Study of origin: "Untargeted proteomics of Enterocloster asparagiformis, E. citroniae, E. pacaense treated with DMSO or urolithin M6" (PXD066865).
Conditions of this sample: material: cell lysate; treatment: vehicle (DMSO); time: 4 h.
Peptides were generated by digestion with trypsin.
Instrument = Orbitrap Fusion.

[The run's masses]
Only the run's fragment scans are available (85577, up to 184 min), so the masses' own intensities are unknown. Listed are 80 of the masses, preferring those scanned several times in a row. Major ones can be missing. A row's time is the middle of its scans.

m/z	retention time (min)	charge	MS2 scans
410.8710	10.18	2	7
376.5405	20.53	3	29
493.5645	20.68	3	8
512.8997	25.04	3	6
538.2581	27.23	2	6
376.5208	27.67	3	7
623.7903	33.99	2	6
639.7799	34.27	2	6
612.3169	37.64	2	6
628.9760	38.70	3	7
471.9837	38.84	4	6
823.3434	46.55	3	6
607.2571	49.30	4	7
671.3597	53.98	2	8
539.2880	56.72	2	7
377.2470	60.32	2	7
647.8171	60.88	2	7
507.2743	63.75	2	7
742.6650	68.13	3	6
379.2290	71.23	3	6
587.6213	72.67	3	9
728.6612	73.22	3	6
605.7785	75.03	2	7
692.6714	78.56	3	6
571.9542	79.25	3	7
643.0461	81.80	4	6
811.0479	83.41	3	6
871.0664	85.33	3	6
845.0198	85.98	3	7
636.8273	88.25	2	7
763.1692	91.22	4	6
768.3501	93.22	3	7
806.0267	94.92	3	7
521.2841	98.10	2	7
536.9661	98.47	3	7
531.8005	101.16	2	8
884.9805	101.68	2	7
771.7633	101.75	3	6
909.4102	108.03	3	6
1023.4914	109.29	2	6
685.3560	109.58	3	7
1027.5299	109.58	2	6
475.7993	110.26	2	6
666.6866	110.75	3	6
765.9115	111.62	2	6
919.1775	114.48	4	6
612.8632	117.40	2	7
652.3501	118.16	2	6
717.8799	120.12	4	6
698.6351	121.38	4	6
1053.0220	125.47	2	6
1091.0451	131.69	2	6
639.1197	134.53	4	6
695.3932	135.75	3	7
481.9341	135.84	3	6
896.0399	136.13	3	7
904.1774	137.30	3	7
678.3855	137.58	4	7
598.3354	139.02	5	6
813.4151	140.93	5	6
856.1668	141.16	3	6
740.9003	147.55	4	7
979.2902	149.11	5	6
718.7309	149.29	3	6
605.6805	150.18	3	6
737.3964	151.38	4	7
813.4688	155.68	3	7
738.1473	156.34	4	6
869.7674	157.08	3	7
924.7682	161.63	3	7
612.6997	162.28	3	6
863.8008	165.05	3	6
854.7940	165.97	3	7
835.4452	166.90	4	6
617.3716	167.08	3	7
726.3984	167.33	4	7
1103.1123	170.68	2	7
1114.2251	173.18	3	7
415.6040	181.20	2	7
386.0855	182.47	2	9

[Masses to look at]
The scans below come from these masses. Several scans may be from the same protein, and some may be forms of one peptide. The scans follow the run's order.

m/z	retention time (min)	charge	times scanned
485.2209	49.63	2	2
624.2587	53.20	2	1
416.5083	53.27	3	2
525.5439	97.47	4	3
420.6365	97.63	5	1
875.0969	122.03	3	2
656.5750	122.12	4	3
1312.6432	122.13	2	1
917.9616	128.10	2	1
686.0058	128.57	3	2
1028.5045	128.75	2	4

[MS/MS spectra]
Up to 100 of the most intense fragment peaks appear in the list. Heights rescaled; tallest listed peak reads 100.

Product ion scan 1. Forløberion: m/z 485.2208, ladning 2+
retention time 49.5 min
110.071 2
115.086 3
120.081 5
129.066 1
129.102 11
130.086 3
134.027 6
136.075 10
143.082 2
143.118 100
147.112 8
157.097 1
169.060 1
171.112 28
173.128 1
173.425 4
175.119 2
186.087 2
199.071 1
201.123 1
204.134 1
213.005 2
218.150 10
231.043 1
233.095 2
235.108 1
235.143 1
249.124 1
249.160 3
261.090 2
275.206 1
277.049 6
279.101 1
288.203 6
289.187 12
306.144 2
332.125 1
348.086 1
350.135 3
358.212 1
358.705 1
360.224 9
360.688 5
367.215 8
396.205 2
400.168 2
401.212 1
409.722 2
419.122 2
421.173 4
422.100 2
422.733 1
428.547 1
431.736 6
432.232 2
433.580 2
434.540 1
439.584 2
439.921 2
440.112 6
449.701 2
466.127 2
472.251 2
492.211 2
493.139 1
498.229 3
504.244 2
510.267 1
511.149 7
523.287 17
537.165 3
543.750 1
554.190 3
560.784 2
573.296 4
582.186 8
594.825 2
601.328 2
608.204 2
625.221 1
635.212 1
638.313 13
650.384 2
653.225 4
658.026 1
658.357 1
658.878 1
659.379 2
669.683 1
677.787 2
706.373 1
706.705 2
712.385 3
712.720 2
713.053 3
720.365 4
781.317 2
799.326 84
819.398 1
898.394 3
Annotated peaks: 147.112 y1; 218.150 y2; 289.187 y3; 360.224 y4; 523.287 y5; 638.313 y6; 799.326 y7; 400.168 y7^2; 898.394 y8; 449.701 y8^2; 171.112 b2; 332.125 b3; 129.102 y1-H2O; 130.086 y1-NH3; 201.123 y2-NH3; 781.317 y7-H2O; 143.118 a2; 115.086 int. AA-CO; 143.082 int. AA; 233.095 int. VC[+58.0055]-CO; 235.108 int. YA; 261.090 int. VC[+58.0055]; 277.049 int. C[+58.0055]D; 306.144 int. YAA; 350.135 int. DYA; 421.173 int. DYAA; 440.112 int. C[+58.0055]DY; 511.149 int. C[+58.0055]DYA; 136.075 imm Y
Ranked matches:
1. AVC[+58.0055]DYAAAK | 0.90

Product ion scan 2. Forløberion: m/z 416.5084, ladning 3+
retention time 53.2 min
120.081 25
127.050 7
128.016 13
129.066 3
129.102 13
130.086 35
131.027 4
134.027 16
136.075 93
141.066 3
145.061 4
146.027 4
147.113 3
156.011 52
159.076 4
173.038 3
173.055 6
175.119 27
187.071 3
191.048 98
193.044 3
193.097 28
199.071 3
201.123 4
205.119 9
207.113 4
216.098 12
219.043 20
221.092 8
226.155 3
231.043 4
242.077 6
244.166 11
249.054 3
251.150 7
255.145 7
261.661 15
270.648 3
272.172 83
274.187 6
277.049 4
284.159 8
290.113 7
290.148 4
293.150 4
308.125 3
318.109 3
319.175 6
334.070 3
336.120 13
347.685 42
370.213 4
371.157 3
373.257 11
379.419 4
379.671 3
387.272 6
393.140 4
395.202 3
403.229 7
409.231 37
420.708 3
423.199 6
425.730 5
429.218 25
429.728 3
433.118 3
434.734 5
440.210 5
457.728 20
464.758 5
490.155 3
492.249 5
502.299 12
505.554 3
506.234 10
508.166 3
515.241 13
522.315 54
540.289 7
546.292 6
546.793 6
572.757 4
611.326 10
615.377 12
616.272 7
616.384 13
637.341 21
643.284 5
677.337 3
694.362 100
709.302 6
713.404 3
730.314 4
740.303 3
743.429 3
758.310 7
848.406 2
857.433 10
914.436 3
Annotated peaks: 175.119 y1; 272.172 y2; 409.231 y3; 205.119 y3^2; 522.315 y4; 261.661 y4^2; 637.341 y5; 319.175 y5^2; 694.362 y6; 347.685 y6^2; 857.433 y7; 429.218 y7^2; 457.728 y8^2; 515.241 y9^2; 219.043 b2; 334.070 b3; 255.145 y2-NH3; 677.337 y6-NH3; 420.708 y7-NH3^2; 506.234 y9-H2O^2; 191.048 a2; 145.061 int. DG-CO; 173.055 int. DG; 193.097 int. GY-CO; 221.092 int. GY; 249.054 int. C[+58.0055]D-CO; 251.150 int. LH; 277.049 int. C[+58.0055]D; 336.120 int. DGY; 393.140 int. DGYG; 423.199 int. GDLH; 136.075 imm Y
Ranked matches:
1. GC[+58.0055]DGYGDLHPR | 0.90

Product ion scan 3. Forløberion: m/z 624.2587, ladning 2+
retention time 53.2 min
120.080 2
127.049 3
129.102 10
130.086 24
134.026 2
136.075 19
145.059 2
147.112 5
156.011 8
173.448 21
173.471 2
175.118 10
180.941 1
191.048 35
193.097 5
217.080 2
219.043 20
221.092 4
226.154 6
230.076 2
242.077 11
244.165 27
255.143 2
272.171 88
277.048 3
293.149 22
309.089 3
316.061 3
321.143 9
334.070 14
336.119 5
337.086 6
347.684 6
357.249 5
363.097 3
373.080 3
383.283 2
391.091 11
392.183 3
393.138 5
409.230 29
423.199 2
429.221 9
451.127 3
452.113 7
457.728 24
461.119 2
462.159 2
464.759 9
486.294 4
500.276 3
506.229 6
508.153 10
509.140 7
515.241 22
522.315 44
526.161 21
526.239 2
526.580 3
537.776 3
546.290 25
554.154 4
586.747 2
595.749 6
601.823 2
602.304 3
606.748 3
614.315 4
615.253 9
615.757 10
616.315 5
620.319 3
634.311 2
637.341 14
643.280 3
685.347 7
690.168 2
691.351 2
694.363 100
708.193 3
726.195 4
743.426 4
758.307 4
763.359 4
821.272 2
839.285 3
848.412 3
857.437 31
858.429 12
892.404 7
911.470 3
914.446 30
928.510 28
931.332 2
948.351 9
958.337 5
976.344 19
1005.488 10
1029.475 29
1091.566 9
The same neutral mass as scan 2, at another charge and at about the same time. Shared peaks include scan 2's y3, y4, y5, y6, y6^2, y7^2, y8^2 and y9^2.
Annotated peaks: 175.118 y1; 272.171 y2; 409.230 y3; 522.315 y4; 637.341 y5; 694.363 y6; 347.684 y6^2; 429.221 y7^2; 914.446 y8; 457.728 y8^2; 1029.475 y9; 515.241 y9^2; 595.749 y10^2; 219.043 b2; 334.070 b3; 391.091 b4; 554.154 b5; 839.285 b8; 976.344 b9; 255.143 y2-NH3; 620.319 y5-NH3; 586.747 y10-H2O^2; 316.061 b3-H2O; 373.080 b4-H2O; 708.193 b7-H2O; 821.272 b8-H2O; 958.337 b9-H2O; 191.048 a2; 363.097 a4; 526.161 a5; 948.351 a9; 615.253 p-H2O^2; 193.097 int. GY-CO; 221.092 int. GY; 277.048 int. C[+58.0055]D; 336.119 int. DGY; 393.138 int. DGYG; 423.199 int. GDLH; 136.075 imm Y; 615.757 p-H2O^2 iso1
Ranked matches:
1. GC[+58.0055]DGYGDLHPR | 0.90

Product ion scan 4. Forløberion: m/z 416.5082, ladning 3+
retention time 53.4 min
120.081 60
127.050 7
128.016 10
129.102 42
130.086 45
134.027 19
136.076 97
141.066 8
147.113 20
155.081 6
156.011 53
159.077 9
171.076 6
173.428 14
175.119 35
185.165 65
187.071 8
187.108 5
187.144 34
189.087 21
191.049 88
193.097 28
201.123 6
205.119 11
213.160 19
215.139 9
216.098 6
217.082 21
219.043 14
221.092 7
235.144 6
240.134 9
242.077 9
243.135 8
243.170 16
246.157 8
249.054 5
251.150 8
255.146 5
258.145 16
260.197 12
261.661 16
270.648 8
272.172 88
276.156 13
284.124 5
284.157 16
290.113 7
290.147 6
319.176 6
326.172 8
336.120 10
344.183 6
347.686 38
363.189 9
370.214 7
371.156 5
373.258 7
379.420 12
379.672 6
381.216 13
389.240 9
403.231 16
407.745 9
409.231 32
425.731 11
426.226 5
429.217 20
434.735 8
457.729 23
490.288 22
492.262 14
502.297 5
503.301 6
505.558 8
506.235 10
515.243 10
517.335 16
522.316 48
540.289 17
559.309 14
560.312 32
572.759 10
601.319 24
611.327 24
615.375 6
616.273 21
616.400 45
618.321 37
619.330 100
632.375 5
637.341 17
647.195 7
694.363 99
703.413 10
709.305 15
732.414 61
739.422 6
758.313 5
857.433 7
The same neutral mass as scan 3, at another charge and at about the same time. Shared peaks include that scan's y3, y4, y5, y6, y6^2, y7^2, y8^2 and y9^2.
Annotated peaks: 175.119 y1; 272.172 y2; 409.231 y3; 205.119 y3^2; 522.316 y4; 261.661 y4^2; 637.341 y5; 319.176 y5^2; 694.363 y6; 347.686 y6^2; 857.433 y7; 429.217 y7^2; 457.729 y8^2; 515.243 y9^2; 219.043 b2; 255.146 y2-NH3; 619.330 y5-H2O; 506.235 y9-H2O^2; 191.049 a2; 336.120 int. DGY; 136.076 imm Y
Ranked matches:
1. GC[+58.0055]DGYGDLHPR | 0.90

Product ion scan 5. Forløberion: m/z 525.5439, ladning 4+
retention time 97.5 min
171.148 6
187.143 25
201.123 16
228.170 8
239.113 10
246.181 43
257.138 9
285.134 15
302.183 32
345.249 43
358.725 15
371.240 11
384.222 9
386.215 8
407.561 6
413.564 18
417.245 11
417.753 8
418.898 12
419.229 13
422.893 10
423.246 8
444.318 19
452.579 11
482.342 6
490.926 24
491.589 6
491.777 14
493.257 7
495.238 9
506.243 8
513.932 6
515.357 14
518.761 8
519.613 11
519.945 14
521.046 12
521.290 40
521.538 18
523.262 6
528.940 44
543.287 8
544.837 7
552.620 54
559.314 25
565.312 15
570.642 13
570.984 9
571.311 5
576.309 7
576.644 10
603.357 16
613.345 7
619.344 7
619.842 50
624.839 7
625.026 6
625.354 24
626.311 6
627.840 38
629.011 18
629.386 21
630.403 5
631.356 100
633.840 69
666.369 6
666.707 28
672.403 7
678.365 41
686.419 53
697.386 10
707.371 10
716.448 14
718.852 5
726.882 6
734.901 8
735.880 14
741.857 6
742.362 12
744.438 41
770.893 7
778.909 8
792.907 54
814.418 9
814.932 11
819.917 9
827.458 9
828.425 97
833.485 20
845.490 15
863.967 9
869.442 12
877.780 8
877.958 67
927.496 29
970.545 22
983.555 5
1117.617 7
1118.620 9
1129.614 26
Annotated peaks: 246.181 y2; 345.249 y3; 444.318 y4; 515.357 y5; 686.419 y7; 833.485 y8; 417.245 y8^2; 970.545 y9; 1117.617 y10; 559.314 y10^2; 627.840 y11^2; 418.898 y11^3; 678.365 y12^2; 452.579 y12^3; 734.901 y13^2; 629.011 y16^3; 666.707 y17^3; 371.240 b3; 631.356 b5; 744.438 b6; 845.490 b7; 423.246 b7^2; 491.777 b8^2; 1129.614 b9; 565.312 b9^2; 633.840 b10^2; 422.893 b10^3; 707.371 b11^2; 735.880 b12^2; 490.926 b12^3; 792.907 b13^2; 528.940 b13^3; 828.425 b14^2; 552.620 b14^3; 877.958 b15^2; 927.496 b16^2; 228.170 y2-H2O; 613.345 b5-H2O; 624.839 b10-H2O^2; 726.882 b12-H2O^2; 819.917 b14-NH3^2; 869.442 b15-NH3^2; 187.143 a2; 603.357 a5; 716.448 a6; 521.046 p-H2O^4; 521.290 p-NH3^4; 239.113 int. TH; 257.138 int. HF-CO; 285.134 int. HF; 384.222 int. NAVV; 419.229 y11^3 iso1; 521.538 p-NH3^4 iso1; 1118.620 y10 iso1
Ranked matches:
1. TLRPYITHFHFGNAVVVK | 0.99

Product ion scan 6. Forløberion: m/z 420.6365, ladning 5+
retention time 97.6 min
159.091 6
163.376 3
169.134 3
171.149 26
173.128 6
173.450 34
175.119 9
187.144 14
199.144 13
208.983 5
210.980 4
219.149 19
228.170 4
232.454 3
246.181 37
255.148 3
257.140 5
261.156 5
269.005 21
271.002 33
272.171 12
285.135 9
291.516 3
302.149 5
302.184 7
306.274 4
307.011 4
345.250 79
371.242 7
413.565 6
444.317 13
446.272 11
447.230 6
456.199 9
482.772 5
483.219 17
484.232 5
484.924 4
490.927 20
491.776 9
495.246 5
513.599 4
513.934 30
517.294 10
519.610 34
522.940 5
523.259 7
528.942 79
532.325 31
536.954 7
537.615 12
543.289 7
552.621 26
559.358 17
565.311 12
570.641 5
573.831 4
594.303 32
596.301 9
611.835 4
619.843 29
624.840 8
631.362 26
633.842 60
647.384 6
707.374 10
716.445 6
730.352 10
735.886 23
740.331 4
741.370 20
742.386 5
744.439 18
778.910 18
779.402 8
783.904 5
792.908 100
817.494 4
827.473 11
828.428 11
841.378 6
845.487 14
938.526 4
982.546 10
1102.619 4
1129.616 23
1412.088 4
The same neutral mass as scan 5, in a different charge state and at about the same time. Recurring here: scan 5's b12^3, b13^2, b13^3, b14^2, b14^3, y2, y3 and y4.
Annotated peaks: 246.181 y2; 345.250 y3; 173.128 y3^2; 444.317 y4; 371.242 b3; 631.362 b5; 744.439 b6; 845.487 b7; 982.546 b8; 491.776 b8^2; 1129.616 b9; 565.311 b9^2; 633.842 b10^2; 707.374 b11^2; 735.886 b12^2; 490.927 b12^3; 792.908 b13^2; 528.942 b13^3; 828.428 b14^2; 552.621 b14^3; 228.170 y2-H2O; 827.473 b7-H2O; 482.772 b8-H2O^2; 624.840 b10-H2O^2; 783.904 b13-H2O^2; 187.144 a2; 716.445 a6; 817.494 a7; 171.149 int. VV-CO; 199.144 int. VV; 257.140 int. HF-CO; 285.135 int. HF; 456.199 int. HFGN
Ranked matches:
1. TLRPYITHFHFGNAVVVK | 0.99

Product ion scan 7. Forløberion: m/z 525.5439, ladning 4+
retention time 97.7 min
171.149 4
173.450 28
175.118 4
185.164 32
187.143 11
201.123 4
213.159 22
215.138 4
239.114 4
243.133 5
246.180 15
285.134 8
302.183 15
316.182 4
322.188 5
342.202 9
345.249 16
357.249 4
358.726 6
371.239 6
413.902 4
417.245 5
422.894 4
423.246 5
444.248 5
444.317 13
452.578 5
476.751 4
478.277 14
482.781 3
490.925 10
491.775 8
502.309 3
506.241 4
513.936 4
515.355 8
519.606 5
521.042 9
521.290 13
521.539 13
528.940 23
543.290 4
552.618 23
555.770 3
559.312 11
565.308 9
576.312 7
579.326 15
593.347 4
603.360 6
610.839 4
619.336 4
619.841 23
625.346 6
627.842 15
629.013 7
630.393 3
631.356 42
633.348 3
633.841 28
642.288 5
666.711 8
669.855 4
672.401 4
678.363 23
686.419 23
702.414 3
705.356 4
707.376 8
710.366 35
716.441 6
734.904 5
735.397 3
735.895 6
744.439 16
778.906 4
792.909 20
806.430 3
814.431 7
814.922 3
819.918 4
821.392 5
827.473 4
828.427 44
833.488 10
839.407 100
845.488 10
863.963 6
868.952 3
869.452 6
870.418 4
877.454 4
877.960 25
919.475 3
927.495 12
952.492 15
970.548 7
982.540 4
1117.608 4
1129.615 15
The same precursor as scan 5 and at about the same time. Shared peaks include scan 5's y10, y10^2, y11^2, y12^2, y12^3, y13^2, y16^3 and y17^3.
Annotated peaks: 246.180 y2; 345.249 y3; 444.317 y4; 515.355 y5; 686.419 y7; 833.488 y8; 417.245 y8^2; 970.548 y9; 1117.608 y10; 559.312 y10^2; 627.842 y11^2; 678.363 y12^2; 452.578 y12^3; 734.904 y13^2; 629.013 y16^3; 666.711 y17^3; 215.138 b2; 371.239 b3; 631.356 b5; 316.182 b5^2; 744.439 b6; 845.488 b7; 423.246 b7^2; 982.540 b8; 491.775 b8^2; 1129.615 b9; 565.308 b9^2; 633.841 b10^2; 422.894 b10^3; 707.376 b11^2; 490.925 b12^3; 792.909 b13^2; 528.940 b13^3; 828.427 b14^2; 552.618 b14^3; 877.960 b15^2; 927.495 b16^2; 669.855 y12-NH3^2; 827.473 b7-H2O; 819.918 b14-NH3^2; 868.952 b15-H2O^2; 869.452 b15-NH3^2; 187.143 a2; 603.360 a5; 716.441 a6; 521.042 p-H2O^4; 521.290 p-NH3^4; 239.114 int. TH; 285.134 int. HF; 521.539 p-NH3^4 iso1
Ranked matches:
1. TLRPYITHFHFGNAVVVK | 0.99

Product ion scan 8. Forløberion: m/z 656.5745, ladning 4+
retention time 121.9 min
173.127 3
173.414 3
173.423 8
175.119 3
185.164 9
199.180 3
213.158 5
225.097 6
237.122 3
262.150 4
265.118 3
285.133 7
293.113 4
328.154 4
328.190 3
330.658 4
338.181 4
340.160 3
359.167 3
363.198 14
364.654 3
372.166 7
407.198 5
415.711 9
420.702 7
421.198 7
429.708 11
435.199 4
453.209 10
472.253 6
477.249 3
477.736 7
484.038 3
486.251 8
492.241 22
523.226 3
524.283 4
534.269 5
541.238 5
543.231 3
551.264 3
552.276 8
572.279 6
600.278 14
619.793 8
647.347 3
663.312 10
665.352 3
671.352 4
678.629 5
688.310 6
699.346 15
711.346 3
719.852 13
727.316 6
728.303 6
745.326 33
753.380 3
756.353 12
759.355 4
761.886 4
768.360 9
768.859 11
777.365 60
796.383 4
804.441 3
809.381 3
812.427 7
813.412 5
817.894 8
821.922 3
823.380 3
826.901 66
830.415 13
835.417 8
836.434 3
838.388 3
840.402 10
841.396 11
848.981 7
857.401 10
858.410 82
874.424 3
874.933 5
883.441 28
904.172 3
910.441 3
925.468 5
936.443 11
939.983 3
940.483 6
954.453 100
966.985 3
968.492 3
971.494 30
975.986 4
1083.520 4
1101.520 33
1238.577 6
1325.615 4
Annotated peaks: 175.119 y1; 262.150 y2; 363.198 y3; 492.241 y4; 328.154 y5^2; 756.353 y6; 857.401 y7; 954.453 y8; 1101.520 y9; 551.264 y9^2; 1238.577 y10; 619.793 y10^2; 1325.615 y11; 663.312 y11^2; 719.852 y12^2; 777.365 y13^2; 826.901 y14^2; 883.441 y15^2; 939.983 y16^2; 968.492 y17^2; 340.160 b3; 541.238 b5; 688.310 b6; 745.326 b7; 858.410 b8; 429.708 b8^2; 971.494 b9; 486.251 b9^2; 761.886 b14^2; 835.417 b15^2; 711.346 b19^3; 936.443 y8-H2O; 1083.520 y9-H2O; 768.360 y13-H2O^2; 768.859 y13-NH3^2; 817.894 y14-H2O^2; 523.226 b5-H2O; 727.316 b7-H2O; 728.303 b7-NH3; 364.654 b7-NH3^2; 840.402 b8-H2O; 420.702 b8-H2O^2; 421.198 b8-NH3^2; 477.249 b9-H2O^2; 753.380 b14-NH3^2; 874.933 b16-H2O^2; 925.468 b17-H2O^2; 975.986 b18-H2O^2; 830.415 a8; 185.164 int. LV-CO; 213.158 int. LV; 225.097 int. HS; 237.122 int. TY-CO; 265.118 int. TY; 285.133 int. HF; 293.113 int. YE; 338.181 int. LSH; 372.166 int. SHF; 453.209 int. DLSH; 940.483 y16^2 iso1
Ranked matches:
1. TTHSNFGLLVDLSHFPTTYETSR | 0.99

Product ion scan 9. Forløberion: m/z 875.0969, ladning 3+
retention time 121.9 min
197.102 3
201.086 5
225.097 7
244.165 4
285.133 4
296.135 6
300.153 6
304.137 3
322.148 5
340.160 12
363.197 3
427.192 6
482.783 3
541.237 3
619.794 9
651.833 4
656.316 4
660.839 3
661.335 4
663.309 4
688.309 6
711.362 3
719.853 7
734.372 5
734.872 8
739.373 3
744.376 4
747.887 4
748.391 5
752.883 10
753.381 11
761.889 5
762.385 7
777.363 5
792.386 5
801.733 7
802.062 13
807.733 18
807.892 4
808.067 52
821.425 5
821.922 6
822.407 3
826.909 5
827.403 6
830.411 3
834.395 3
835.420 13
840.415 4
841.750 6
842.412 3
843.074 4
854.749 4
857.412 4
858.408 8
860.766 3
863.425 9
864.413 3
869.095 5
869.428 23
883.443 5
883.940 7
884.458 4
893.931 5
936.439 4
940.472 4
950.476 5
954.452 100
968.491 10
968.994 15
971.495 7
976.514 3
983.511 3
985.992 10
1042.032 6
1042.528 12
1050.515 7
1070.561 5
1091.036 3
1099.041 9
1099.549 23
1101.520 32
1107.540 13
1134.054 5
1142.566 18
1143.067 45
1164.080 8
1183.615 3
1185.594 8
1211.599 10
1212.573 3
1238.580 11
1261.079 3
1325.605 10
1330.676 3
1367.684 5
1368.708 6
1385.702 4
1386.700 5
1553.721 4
The same neutral mass as scan 8, in a different charge state and at about the same time. The peaks in common include that scan's y10^2, y11, y11^2, y12^2, y13^2, y14^2, y15^2 and y17^2.
Annotated peaks: 363.197 y3; 857.412 y7; 954.452 y8; 1101.520 y9; 1238.580 y10; 619.794 y10^2; 1325.605 y11; 663.309 y11^2; 719.853 y12^2; 1553.721 y13; 777.363 y13^2; 826.909 y14^2; 883.443 y15^2; 968.491 y17^2; 1042.032 y18^2; 1099.041 y19^2; 1142.566 y20^2; 807.733 y21^3; 340.160 b3; 427.192 b4; 541.237 b5; 688.309 b6; 858.408 b8; 971.495 b9; 1070.561 b10; 1185.594 b11; 1385.702 b13; 761.889 b14^2; 835.420 b15^2; 883.940 b16^2; 936.439 y8-H2O; 1134.054 y20-NH3^2; 322.148 b3-H2O; 1367.684 b13-H2O; 752.883 b14-H2O^2; 753.381 b14-NH3^2; 830.411 a8; 869.095 p-H2O^3; 869.428 p-NH3^3; 197.102 int. HS-CO; 225.097 int. HS; 285.133 int. HF; 300.153 int. PTT; 762.385 b14^2 iso1; 827.403 y14^2 iso1; 968.994 y17^2 iso1; 1042.528 y18^2 iso1; 1099.549 y19^2 iso1; 1143.067 y20^2 iso1; 1386.700 b13 iso1
Ranked matches:
1. TTHSNFGLLVDLSHFPTTYETSR | 0.99

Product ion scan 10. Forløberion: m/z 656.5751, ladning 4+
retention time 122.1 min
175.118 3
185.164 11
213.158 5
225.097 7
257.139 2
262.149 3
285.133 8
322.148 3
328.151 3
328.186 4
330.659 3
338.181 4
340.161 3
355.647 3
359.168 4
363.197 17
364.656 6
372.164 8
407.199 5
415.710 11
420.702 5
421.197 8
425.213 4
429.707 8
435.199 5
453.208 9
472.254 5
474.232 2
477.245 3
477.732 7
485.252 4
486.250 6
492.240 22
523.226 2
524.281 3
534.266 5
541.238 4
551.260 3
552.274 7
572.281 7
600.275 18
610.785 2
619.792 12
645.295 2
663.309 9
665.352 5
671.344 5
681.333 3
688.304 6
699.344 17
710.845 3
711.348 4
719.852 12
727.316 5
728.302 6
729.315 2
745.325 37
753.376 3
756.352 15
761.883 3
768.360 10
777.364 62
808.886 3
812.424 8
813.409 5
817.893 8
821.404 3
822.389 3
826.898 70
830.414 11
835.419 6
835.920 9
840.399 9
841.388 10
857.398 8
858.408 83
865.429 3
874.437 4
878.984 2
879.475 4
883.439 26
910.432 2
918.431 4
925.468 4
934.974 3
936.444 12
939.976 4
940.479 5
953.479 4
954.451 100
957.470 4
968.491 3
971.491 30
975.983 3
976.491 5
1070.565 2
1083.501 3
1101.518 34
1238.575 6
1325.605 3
Same precursor as scan 8 and at about the same time. Recurring here: scan 8's y11, y11^2, y12^2, y13^2, y14^2, y15^2, y16^2 and y17^2.
Annotated peaks: 175.118 y1; 262.149 y2; 363.197 y3; 492.240 y4; 328.151 y5^2; 756.352 y6; 857.398 y7; 954.451 y8; 477.732 y8^2; 1101.518 y9; 551.260 y9^2; 1238.575 y10; 619.792 y10^2; 1325.605 y11; 663.309 y11^2; 719.852 y12^2; 777.364 y13^2; 826.898 y14^2; 883.439 y15^2; 939.976 y16^2; 968.491 y17^2; 340.161 b3; 541.238 b5; 688.304 b6; 745.325 b7; 858.408 b8; 429.707 b8^2; 971.491 b9; 486.250 b9^2; 1070.565 b10; 761.883 b14^2; 835.419 b15^2; 711.348 b19^3; 474.232 y4-H2O; 936.444 y8-H2O; 1083.501 y9-H2O; 610.785 y10-H2O^2; 710.845 y12-H2O^2; 768.360 y13-H2O^2; 817.893 y14-H2O^2; 874.437 y15-H2O^2; 322.148 b3-H2O; 523.226 b5-H2O; 727.316 b7-H2O; 728.302 b7-NH3; 364.656 b7-NH3^2; 840.399 b8-H2O; 841.388 b8-NH3; 420.702 b8-H2O^2; 421.197 b8-NH3^2; 953.479 b9-H2O; 477.245 b9-H2O^2; 753.376 b14-NH3^2; 925.468 b17-H2O^2; 975.983 b18-H2O^2; 830.414 a8; 185.164 int. LV-CO; 213.158 int. LV; 225.097 int. HS; 257.139 int. HF-CO; 285.133 int. HF; 328.186 int. LVD; 338.181 int. LSH; 372.164 int. SHF; 453.208 int. DLSH; 485.252 int. LSHF; 835.920 b15^2 iso1; 940.479 y16^2 iso1; 976.491 b18-H2O^2 iso1
Ranked matches:
1. TTHSNFGLLVDLSHFPTTYETSR | 0.99

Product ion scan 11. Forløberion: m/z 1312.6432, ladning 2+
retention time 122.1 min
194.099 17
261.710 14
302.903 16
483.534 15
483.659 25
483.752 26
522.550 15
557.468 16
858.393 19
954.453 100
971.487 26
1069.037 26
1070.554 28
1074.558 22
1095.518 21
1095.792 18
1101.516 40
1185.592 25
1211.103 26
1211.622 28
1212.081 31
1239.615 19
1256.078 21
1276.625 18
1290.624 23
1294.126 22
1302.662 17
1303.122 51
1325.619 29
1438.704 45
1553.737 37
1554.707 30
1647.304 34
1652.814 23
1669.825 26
Annotated peaks: 954.453 y8; 1101.516 y9; 1325.619 y11; 1438.704 y12; 1553.737 y13; 1652.814 y14; 1211.103 y21^2; 858.393 b8; 971.487 b9; 1070.554 b10; 1185.592 b11; 1669.825 b15; 1303.122 p-H2O^2
Ranked matches:
1. TTHSNFGLLVDLSHFPTTYETSR selected as M+1 | 0.90

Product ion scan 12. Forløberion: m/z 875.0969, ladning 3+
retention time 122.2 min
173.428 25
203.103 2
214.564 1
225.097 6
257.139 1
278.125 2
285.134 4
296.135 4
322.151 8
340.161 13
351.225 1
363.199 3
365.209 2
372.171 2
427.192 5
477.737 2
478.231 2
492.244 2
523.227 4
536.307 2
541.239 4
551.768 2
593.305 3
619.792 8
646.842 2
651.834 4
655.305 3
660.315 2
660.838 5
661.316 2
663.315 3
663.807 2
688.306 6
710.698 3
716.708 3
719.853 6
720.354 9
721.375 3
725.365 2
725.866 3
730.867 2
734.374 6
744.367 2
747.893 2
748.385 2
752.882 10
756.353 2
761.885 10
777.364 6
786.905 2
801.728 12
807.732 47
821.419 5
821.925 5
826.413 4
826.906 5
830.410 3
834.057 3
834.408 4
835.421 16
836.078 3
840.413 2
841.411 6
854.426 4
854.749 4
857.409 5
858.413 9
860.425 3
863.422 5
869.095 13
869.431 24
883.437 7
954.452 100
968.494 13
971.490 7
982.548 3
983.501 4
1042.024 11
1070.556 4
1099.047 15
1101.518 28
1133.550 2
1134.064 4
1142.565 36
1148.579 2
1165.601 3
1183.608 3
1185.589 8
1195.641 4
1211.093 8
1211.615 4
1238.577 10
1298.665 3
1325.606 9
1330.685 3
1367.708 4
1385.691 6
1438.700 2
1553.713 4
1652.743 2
The same precursor as scan 9 and at about the same time. Recurring here: scan 9's y13^2, y14^2, y15^2, y17^2, y18^2, y19^2, y20^2 and y21^3.
Annotated peaks: 363.199 y3; 492.244 y4; 655.305 y5; 756.353 y6; 857.409 y7; 954.452 y8; 477.737 y8^2; 1101.518 y9; 1238.577 y10; 619.792 y10^2; 1325.606 y11; 663.315 y11^2; 1438.700 y12; 719.853 y12^2; 1553.713 y13; 777.364 y13^2; 826.906 y14^2; 883.437 y15^2; 968.494 y17^2; 1042.024 y18^2; 1099.047 y19^2; 1142.565 y20^2; 1211.093 y21^2; 807.732 y21^3; 841.411 y22^3; 203.103 b2; 340.161 b3; 427.192 b4; 541.239 b5; 688.306 b6; 858.413 b8; 971.490 b9; 1070.556 b10; 1185.589 b11; 593.305 b11^2; 1298.665 b12; 1385.691 b13; 761.885 b14^2; 835.421 b15^2; 1133.550 y20-H2O^2; 1134.064 y20-NH3^2; 322.151 b3-H2O; 523.227 b5-H2O; 840.413 b8-H2O; 1367.708 b13-H2O; 752.882 b14-H2O^2; 826.413 b15-H2O^2; 830.410 a8; 869.095 p-H2O^3; 869.431 p-NH3^3; 225.097 int. HS; 257.139 int. HF-CO; 285.134 int. HF; 720.354 y12^2 iso1
Ranked matches:
1. TTHSNFGLLVDLSHFPTTYETSR | 0.99

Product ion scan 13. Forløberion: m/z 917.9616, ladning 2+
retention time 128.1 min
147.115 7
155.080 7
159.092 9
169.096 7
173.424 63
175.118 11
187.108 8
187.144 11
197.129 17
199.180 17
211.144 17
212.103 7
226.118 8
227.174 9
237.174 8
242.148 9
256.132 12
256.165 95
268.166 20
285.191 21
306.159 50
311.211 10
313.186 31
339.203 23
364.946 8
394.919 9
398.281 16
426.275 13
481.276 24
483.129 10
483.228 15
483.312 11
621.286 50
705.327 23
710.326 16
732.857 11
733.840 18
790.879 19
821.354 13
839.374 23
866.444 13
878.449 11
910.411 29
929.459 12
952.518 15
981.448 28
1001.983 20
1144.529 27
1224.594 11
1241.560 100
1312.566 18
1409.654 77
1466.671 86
Annotated peaks: 175.118 y1; 306.159 y2; 710.326 y6; 839.374 y7; 910.411 y8; 981.448 y9; 1241.560 y11; 621.286 y11^2; 1409.654 y13; 705.327 y13^2; 1466.671 y14; 733.840 y14^2; 256.165 b3; 426.275 b5; 821.354 y7-H2O; 155.080 int. GP; 169.096 int. PA; 199.180 int. LI-CO; 226.118 int. GPA; 227.174 int. LI; 268.166 int. IGP; 339.203 int. IGPA
Ranked matches:
1. AALIGPAPYAAEFAADMR | 0.99

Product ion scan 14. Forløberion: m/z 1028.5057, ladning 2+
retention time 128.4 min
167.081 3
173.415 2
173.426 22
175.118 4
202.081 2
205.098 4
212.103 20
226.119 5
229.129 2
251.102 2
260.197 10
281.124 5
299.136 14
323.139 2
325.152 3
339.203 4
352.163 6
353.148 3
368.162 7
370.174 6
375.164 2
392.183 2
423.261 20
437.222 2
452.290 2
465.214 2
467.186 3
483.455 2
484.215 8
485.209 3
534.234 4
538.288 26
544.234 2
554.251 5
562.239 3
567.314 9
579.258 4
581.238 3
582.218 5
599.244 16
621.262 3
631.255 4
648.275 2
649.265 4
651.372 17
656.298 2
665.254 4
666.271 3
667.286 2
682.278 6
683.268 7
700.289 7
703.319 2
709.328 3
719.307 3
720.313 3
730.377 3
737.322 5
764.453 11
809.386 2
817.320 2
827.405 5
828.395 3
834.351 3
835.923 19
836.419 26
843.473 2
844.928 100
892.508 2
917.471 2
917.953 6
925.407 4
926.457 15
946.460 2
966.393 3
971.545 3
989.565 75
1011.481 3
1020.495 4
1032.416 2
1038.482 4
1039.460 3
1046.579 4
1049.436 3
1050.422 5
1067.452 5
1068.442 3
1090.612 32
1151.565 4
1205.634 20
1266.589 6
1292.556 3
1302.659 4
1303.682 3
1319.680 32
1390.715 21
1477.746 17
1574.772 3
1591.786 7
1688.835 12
Annotated peaks: 260.197 y2; 423.261 y3; 538.288 y4; 651.372 y5; 764.453 y6; 892.508 y7; 989.565 y8; 1090.612 y9; 1205.634 y10; 1319.680 y11; 1390.715 y12; 1477.746 y13; 1591.786 y14; 1688.835 y15; 844.928 y15^2; 926.457 y16^2; 205.098 b2; 368.162 b3; 465.214 b4; 579.258 b5; 737.322 b7; 966.393 b9; 1067.452 b10; 1292.556 b12; 971.545 y8-H2O; 1302.659 y11-NH3; 730.377 y13-H2O^2; 1574.772 y14-NH3; 835.923 y15-H2O^2; 836.419 y15-NH3^2; 917.471 y16-H2O^2; 917.953 y16-NH3^2; 946.460 y17-NH3^2; 562.239 b5-NH3; 648.275 b6-H2O; 649.265 b6-NH3; 719.307 b7-H2O; 720.313 b7-NH3; 834.351 b8-NH3; 1049.436 b10-H2O; 1050.422 b10-NH3; 709.328 a7; 202.081 int. NS; 212.103 int. PN; 226.119 int. PQ; 281.124 int. PNS-H2O; 299.136 int. PNS; 339.203 int. PQL; 370.174 int. PNSA; 375.164 int. YPN; 392.183 int. LDY; 484.215 int. PNSAN; 567.314 int. PQLLD; 599.244 int. PNSAND
Ranked matches:
1. FGYPNSANDTPQLLDYLK | 0.99

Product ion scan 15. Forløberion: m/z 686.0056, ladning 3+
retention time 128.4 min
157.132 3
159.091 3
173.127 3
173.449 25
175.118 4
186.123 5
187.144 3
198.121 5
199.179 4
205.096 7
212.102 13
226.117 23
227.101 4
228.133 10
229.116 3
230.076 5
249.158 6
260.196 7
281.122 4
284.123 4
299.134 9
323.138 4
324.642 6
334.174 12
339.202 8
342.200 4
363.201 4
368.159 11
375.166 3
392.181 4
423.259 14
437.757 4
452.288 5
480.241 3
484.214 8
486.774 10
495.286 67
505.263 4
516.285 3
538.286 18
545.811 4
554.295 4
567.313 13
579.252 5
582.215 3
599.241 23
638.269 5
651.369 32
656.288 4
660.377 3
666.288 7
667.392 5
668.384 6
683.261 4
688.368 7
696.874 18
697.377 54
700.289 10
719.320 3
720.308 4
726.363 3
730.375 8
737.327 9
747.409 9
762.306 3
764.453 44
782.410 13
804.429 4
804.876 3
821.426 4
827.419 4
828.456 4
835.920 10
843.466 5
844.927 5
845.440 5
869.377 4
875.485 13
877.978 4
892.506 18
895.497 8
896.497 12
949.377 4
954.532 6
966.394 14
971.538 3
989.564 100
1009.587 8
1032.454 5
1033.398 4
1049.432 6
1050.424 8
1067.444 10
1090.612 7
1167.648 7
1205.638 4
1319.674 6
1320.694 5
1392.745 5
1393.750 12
The same neutral mass as scan 14, at another charge and at about the same time. Shared peaks include that scan's y5, y6, y7, y8, y9, y10, y11 and y15^2.
Annotated peaks: 260.196 y2; 423.259 y3; 538.286 y4; 651.369 y5; 764.453 y6; 892.506 y7; 989.564 y8; 495.286 y8^2; 1090.612 y9; 545.811 y9^2; 1205.638 y10; 1319.674 y11; 844.927 y15^2; 205.096 b2; 368.159 b3; 579.252 b5; 666.288 b6; 737.327 b7; 966.394 b9; 1067.444 b10; 875.485 y7-NH3; 437.757 y7-H2O^2; 486.774 y8-NH3^2; 730.375 y13-H2O^2; 835.920 y15-H2O^2; 719.320 b7-H2O; 1049.432 b10-H2O; 1050.424 b10-NH3; 198.121 int. PQ-CO; 212.102 int. PN; 226.117 int. PQ; 229.116 int. LD; 230.076 int. ND; 281.122 int. PNS-H2O; 299.134 int. PNS; 339.202 int. PQL; 342.200 int. LLD; 375.166 int. YPN; 392.181 int. LDY; 452.288 int. PQLL; 484.214 int. PNSAN; 505.263 int. LLDY; 567.313 int. PQLLD; 599.241 int. PNSAND
Ranked matches:
1. FGYPNSANDTPQLLDYLK | 0.99

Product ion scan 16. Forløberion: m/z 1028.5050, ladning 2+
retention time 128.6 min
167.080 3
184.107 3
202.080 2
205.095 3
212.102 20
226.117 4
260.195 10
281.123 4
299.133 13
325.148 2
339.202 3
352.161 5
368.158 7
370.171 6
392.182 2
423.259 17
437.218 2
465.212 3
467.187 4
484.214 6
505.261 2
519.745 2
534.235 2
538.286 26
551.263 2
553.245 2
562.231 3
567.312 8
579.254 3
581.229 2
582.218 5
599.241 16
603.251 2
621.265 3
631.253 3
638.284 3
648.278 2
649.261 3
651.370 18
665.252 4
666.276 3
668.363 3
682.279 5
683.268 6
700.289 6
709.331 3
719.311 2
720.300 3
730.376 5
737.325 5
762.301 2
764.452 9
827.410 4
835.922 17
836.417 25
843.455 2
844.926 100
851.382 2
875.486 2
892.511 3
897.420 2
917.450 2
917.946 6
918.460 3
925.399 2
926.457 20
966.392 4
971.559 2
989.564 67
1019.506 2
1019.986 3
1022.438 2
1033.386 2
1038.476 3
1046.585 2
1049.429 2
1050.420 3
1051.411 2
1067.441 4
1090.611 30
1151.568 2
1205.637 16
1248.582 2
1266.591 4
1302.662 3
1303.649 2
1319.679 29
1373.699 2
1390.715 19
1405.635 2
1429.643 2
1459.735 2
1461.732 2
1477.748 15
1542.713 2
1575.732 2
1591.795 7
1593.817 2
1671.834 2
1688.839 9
Same neutral mass as scan 15, in a different charge state and at about the same time. Recurring here: that scan's y5, y6, y7, y8, y9, y10, y11 and y15^2.
Annotated peaks: 260.195 y2; 423.259 y3; 538.286 y4; 651.370 y5; 764.452 y6; 892.511 y7; 989.564 y8; 1090.611 y9; 1205.637 y10; 1319.679 y11; 1390.715 y12; 1477.748 y13; 1591.795 y14; 1688.839 y15; 844.926 y15^2; 926.457 y16^2; 205.095 b2; 368.158 b3; 465.212 b4; 579.254 b5; 737.325 b7; 966.392 b9; 1067.441 b10; 1405.635 b13; 875.486 y7-NH3; 971.559 y8-H2O; 1302.662 y11-NH3; 1373.699 y12-NH3; 1459.735 y13-H2O; 730.376 y13-H2O^2; 835.922 y15-H2O^2; 836.417 y15-NH3^2; 917.450 y16-H2O^2; 917.946 y16-NH3^2; 562.231 b5-NH3; 648.278 b6-H2O; 649.261 b6-NH3; 719.311 b7-H2O; 720.300 b7-NH3; 1049.429 b10-H2O; 1050.420 b10-NH3; 437.218 a4; 551.263 a5; 709.331 a7; 1019.986 p-NH3^2; 184.107 int. PN-CO; 202.080 int. NS; 212.102 int. PN; 226.117 int. PQ; 281.123 int. PNS-H2O; 299.133 int. PNS; 339.202 int. PQL; 370.171 int. PNSA; 392.182 int. LDY; 484.214 int. PNSAN; 505.261 int. LLDY; 567.312 int. PQLLD; 599.241 int. PNSAND
Ranked matches:
1. FGYPNSANDTPQLLDYLK | 0.99

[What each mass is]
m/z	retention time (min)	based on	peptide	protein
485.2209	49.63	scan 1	AVC[+58.0055]DYAAAK	Sugar phosphate isomerase/epimerase (A0A3E2VS48)
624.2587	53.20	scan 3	GC[+58.0055]DGYGDLHPR	Sugar phosphate isomerase/epimerase (A0A3E2VS48)
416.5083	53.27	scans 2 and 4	GC[+58.0055]DGYGDLHPR	Sugar phosphate isomerase/epimerase (A0A3E2VS48)
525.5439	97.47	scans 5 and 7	TLRPYITHFHFGNAVVVK	Sugar phosphate isomerase/epimerase (A0A3E2VS48)
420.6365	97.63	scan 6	TLRPYITHFHFGNAVVVK	Sugar phosphate isomerase/epimerase (A0A3E2VS48)
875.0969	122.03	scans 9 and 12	TTHSNFGLLVDLSHFPTTYETSR	Sugar phosphate isomerase/epimerase (A0A3E2VS48)
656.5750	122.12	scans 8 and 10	TTHSNFGLLVDLSHFPTTYETSR	Sugar phosphate isomerase/epimerase (A0A3E2VS48)
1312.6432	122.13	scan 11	TTHSNFGLLVDLSHFPTTYETSR selected as M+1	Sugar phosphate isomerase/epimerase (A0A3E2VS48)
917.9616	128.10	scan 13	AALIGPAPYAAEFAADMR	Sugar phosphate isomerase/epimerase (A0A3E2VS48)
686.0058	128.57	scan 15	FGYPNSANDTPQLLDYLK	Sugar phosphate isomerase/epimerase (A0A3E2VS48)
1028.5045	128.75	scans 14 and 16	FGYPNSANDTPQLLDYLK	Sugar phosphate isomerase/epimerase (A0A3E2VS48)

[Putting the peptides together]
- Scans 1, 2, 3, 4, 5, 6, 7, 8, 9, 10, 11, 12, 13, 14, 15 and 16: 6 peptides of Sugar phosphate isomerase/epimerase (ABID13_002833, A0A3E2VS48, Enterocloster citroniae). These scans cover residues 133-141, 157-197 and 202-248 of its 298 residues.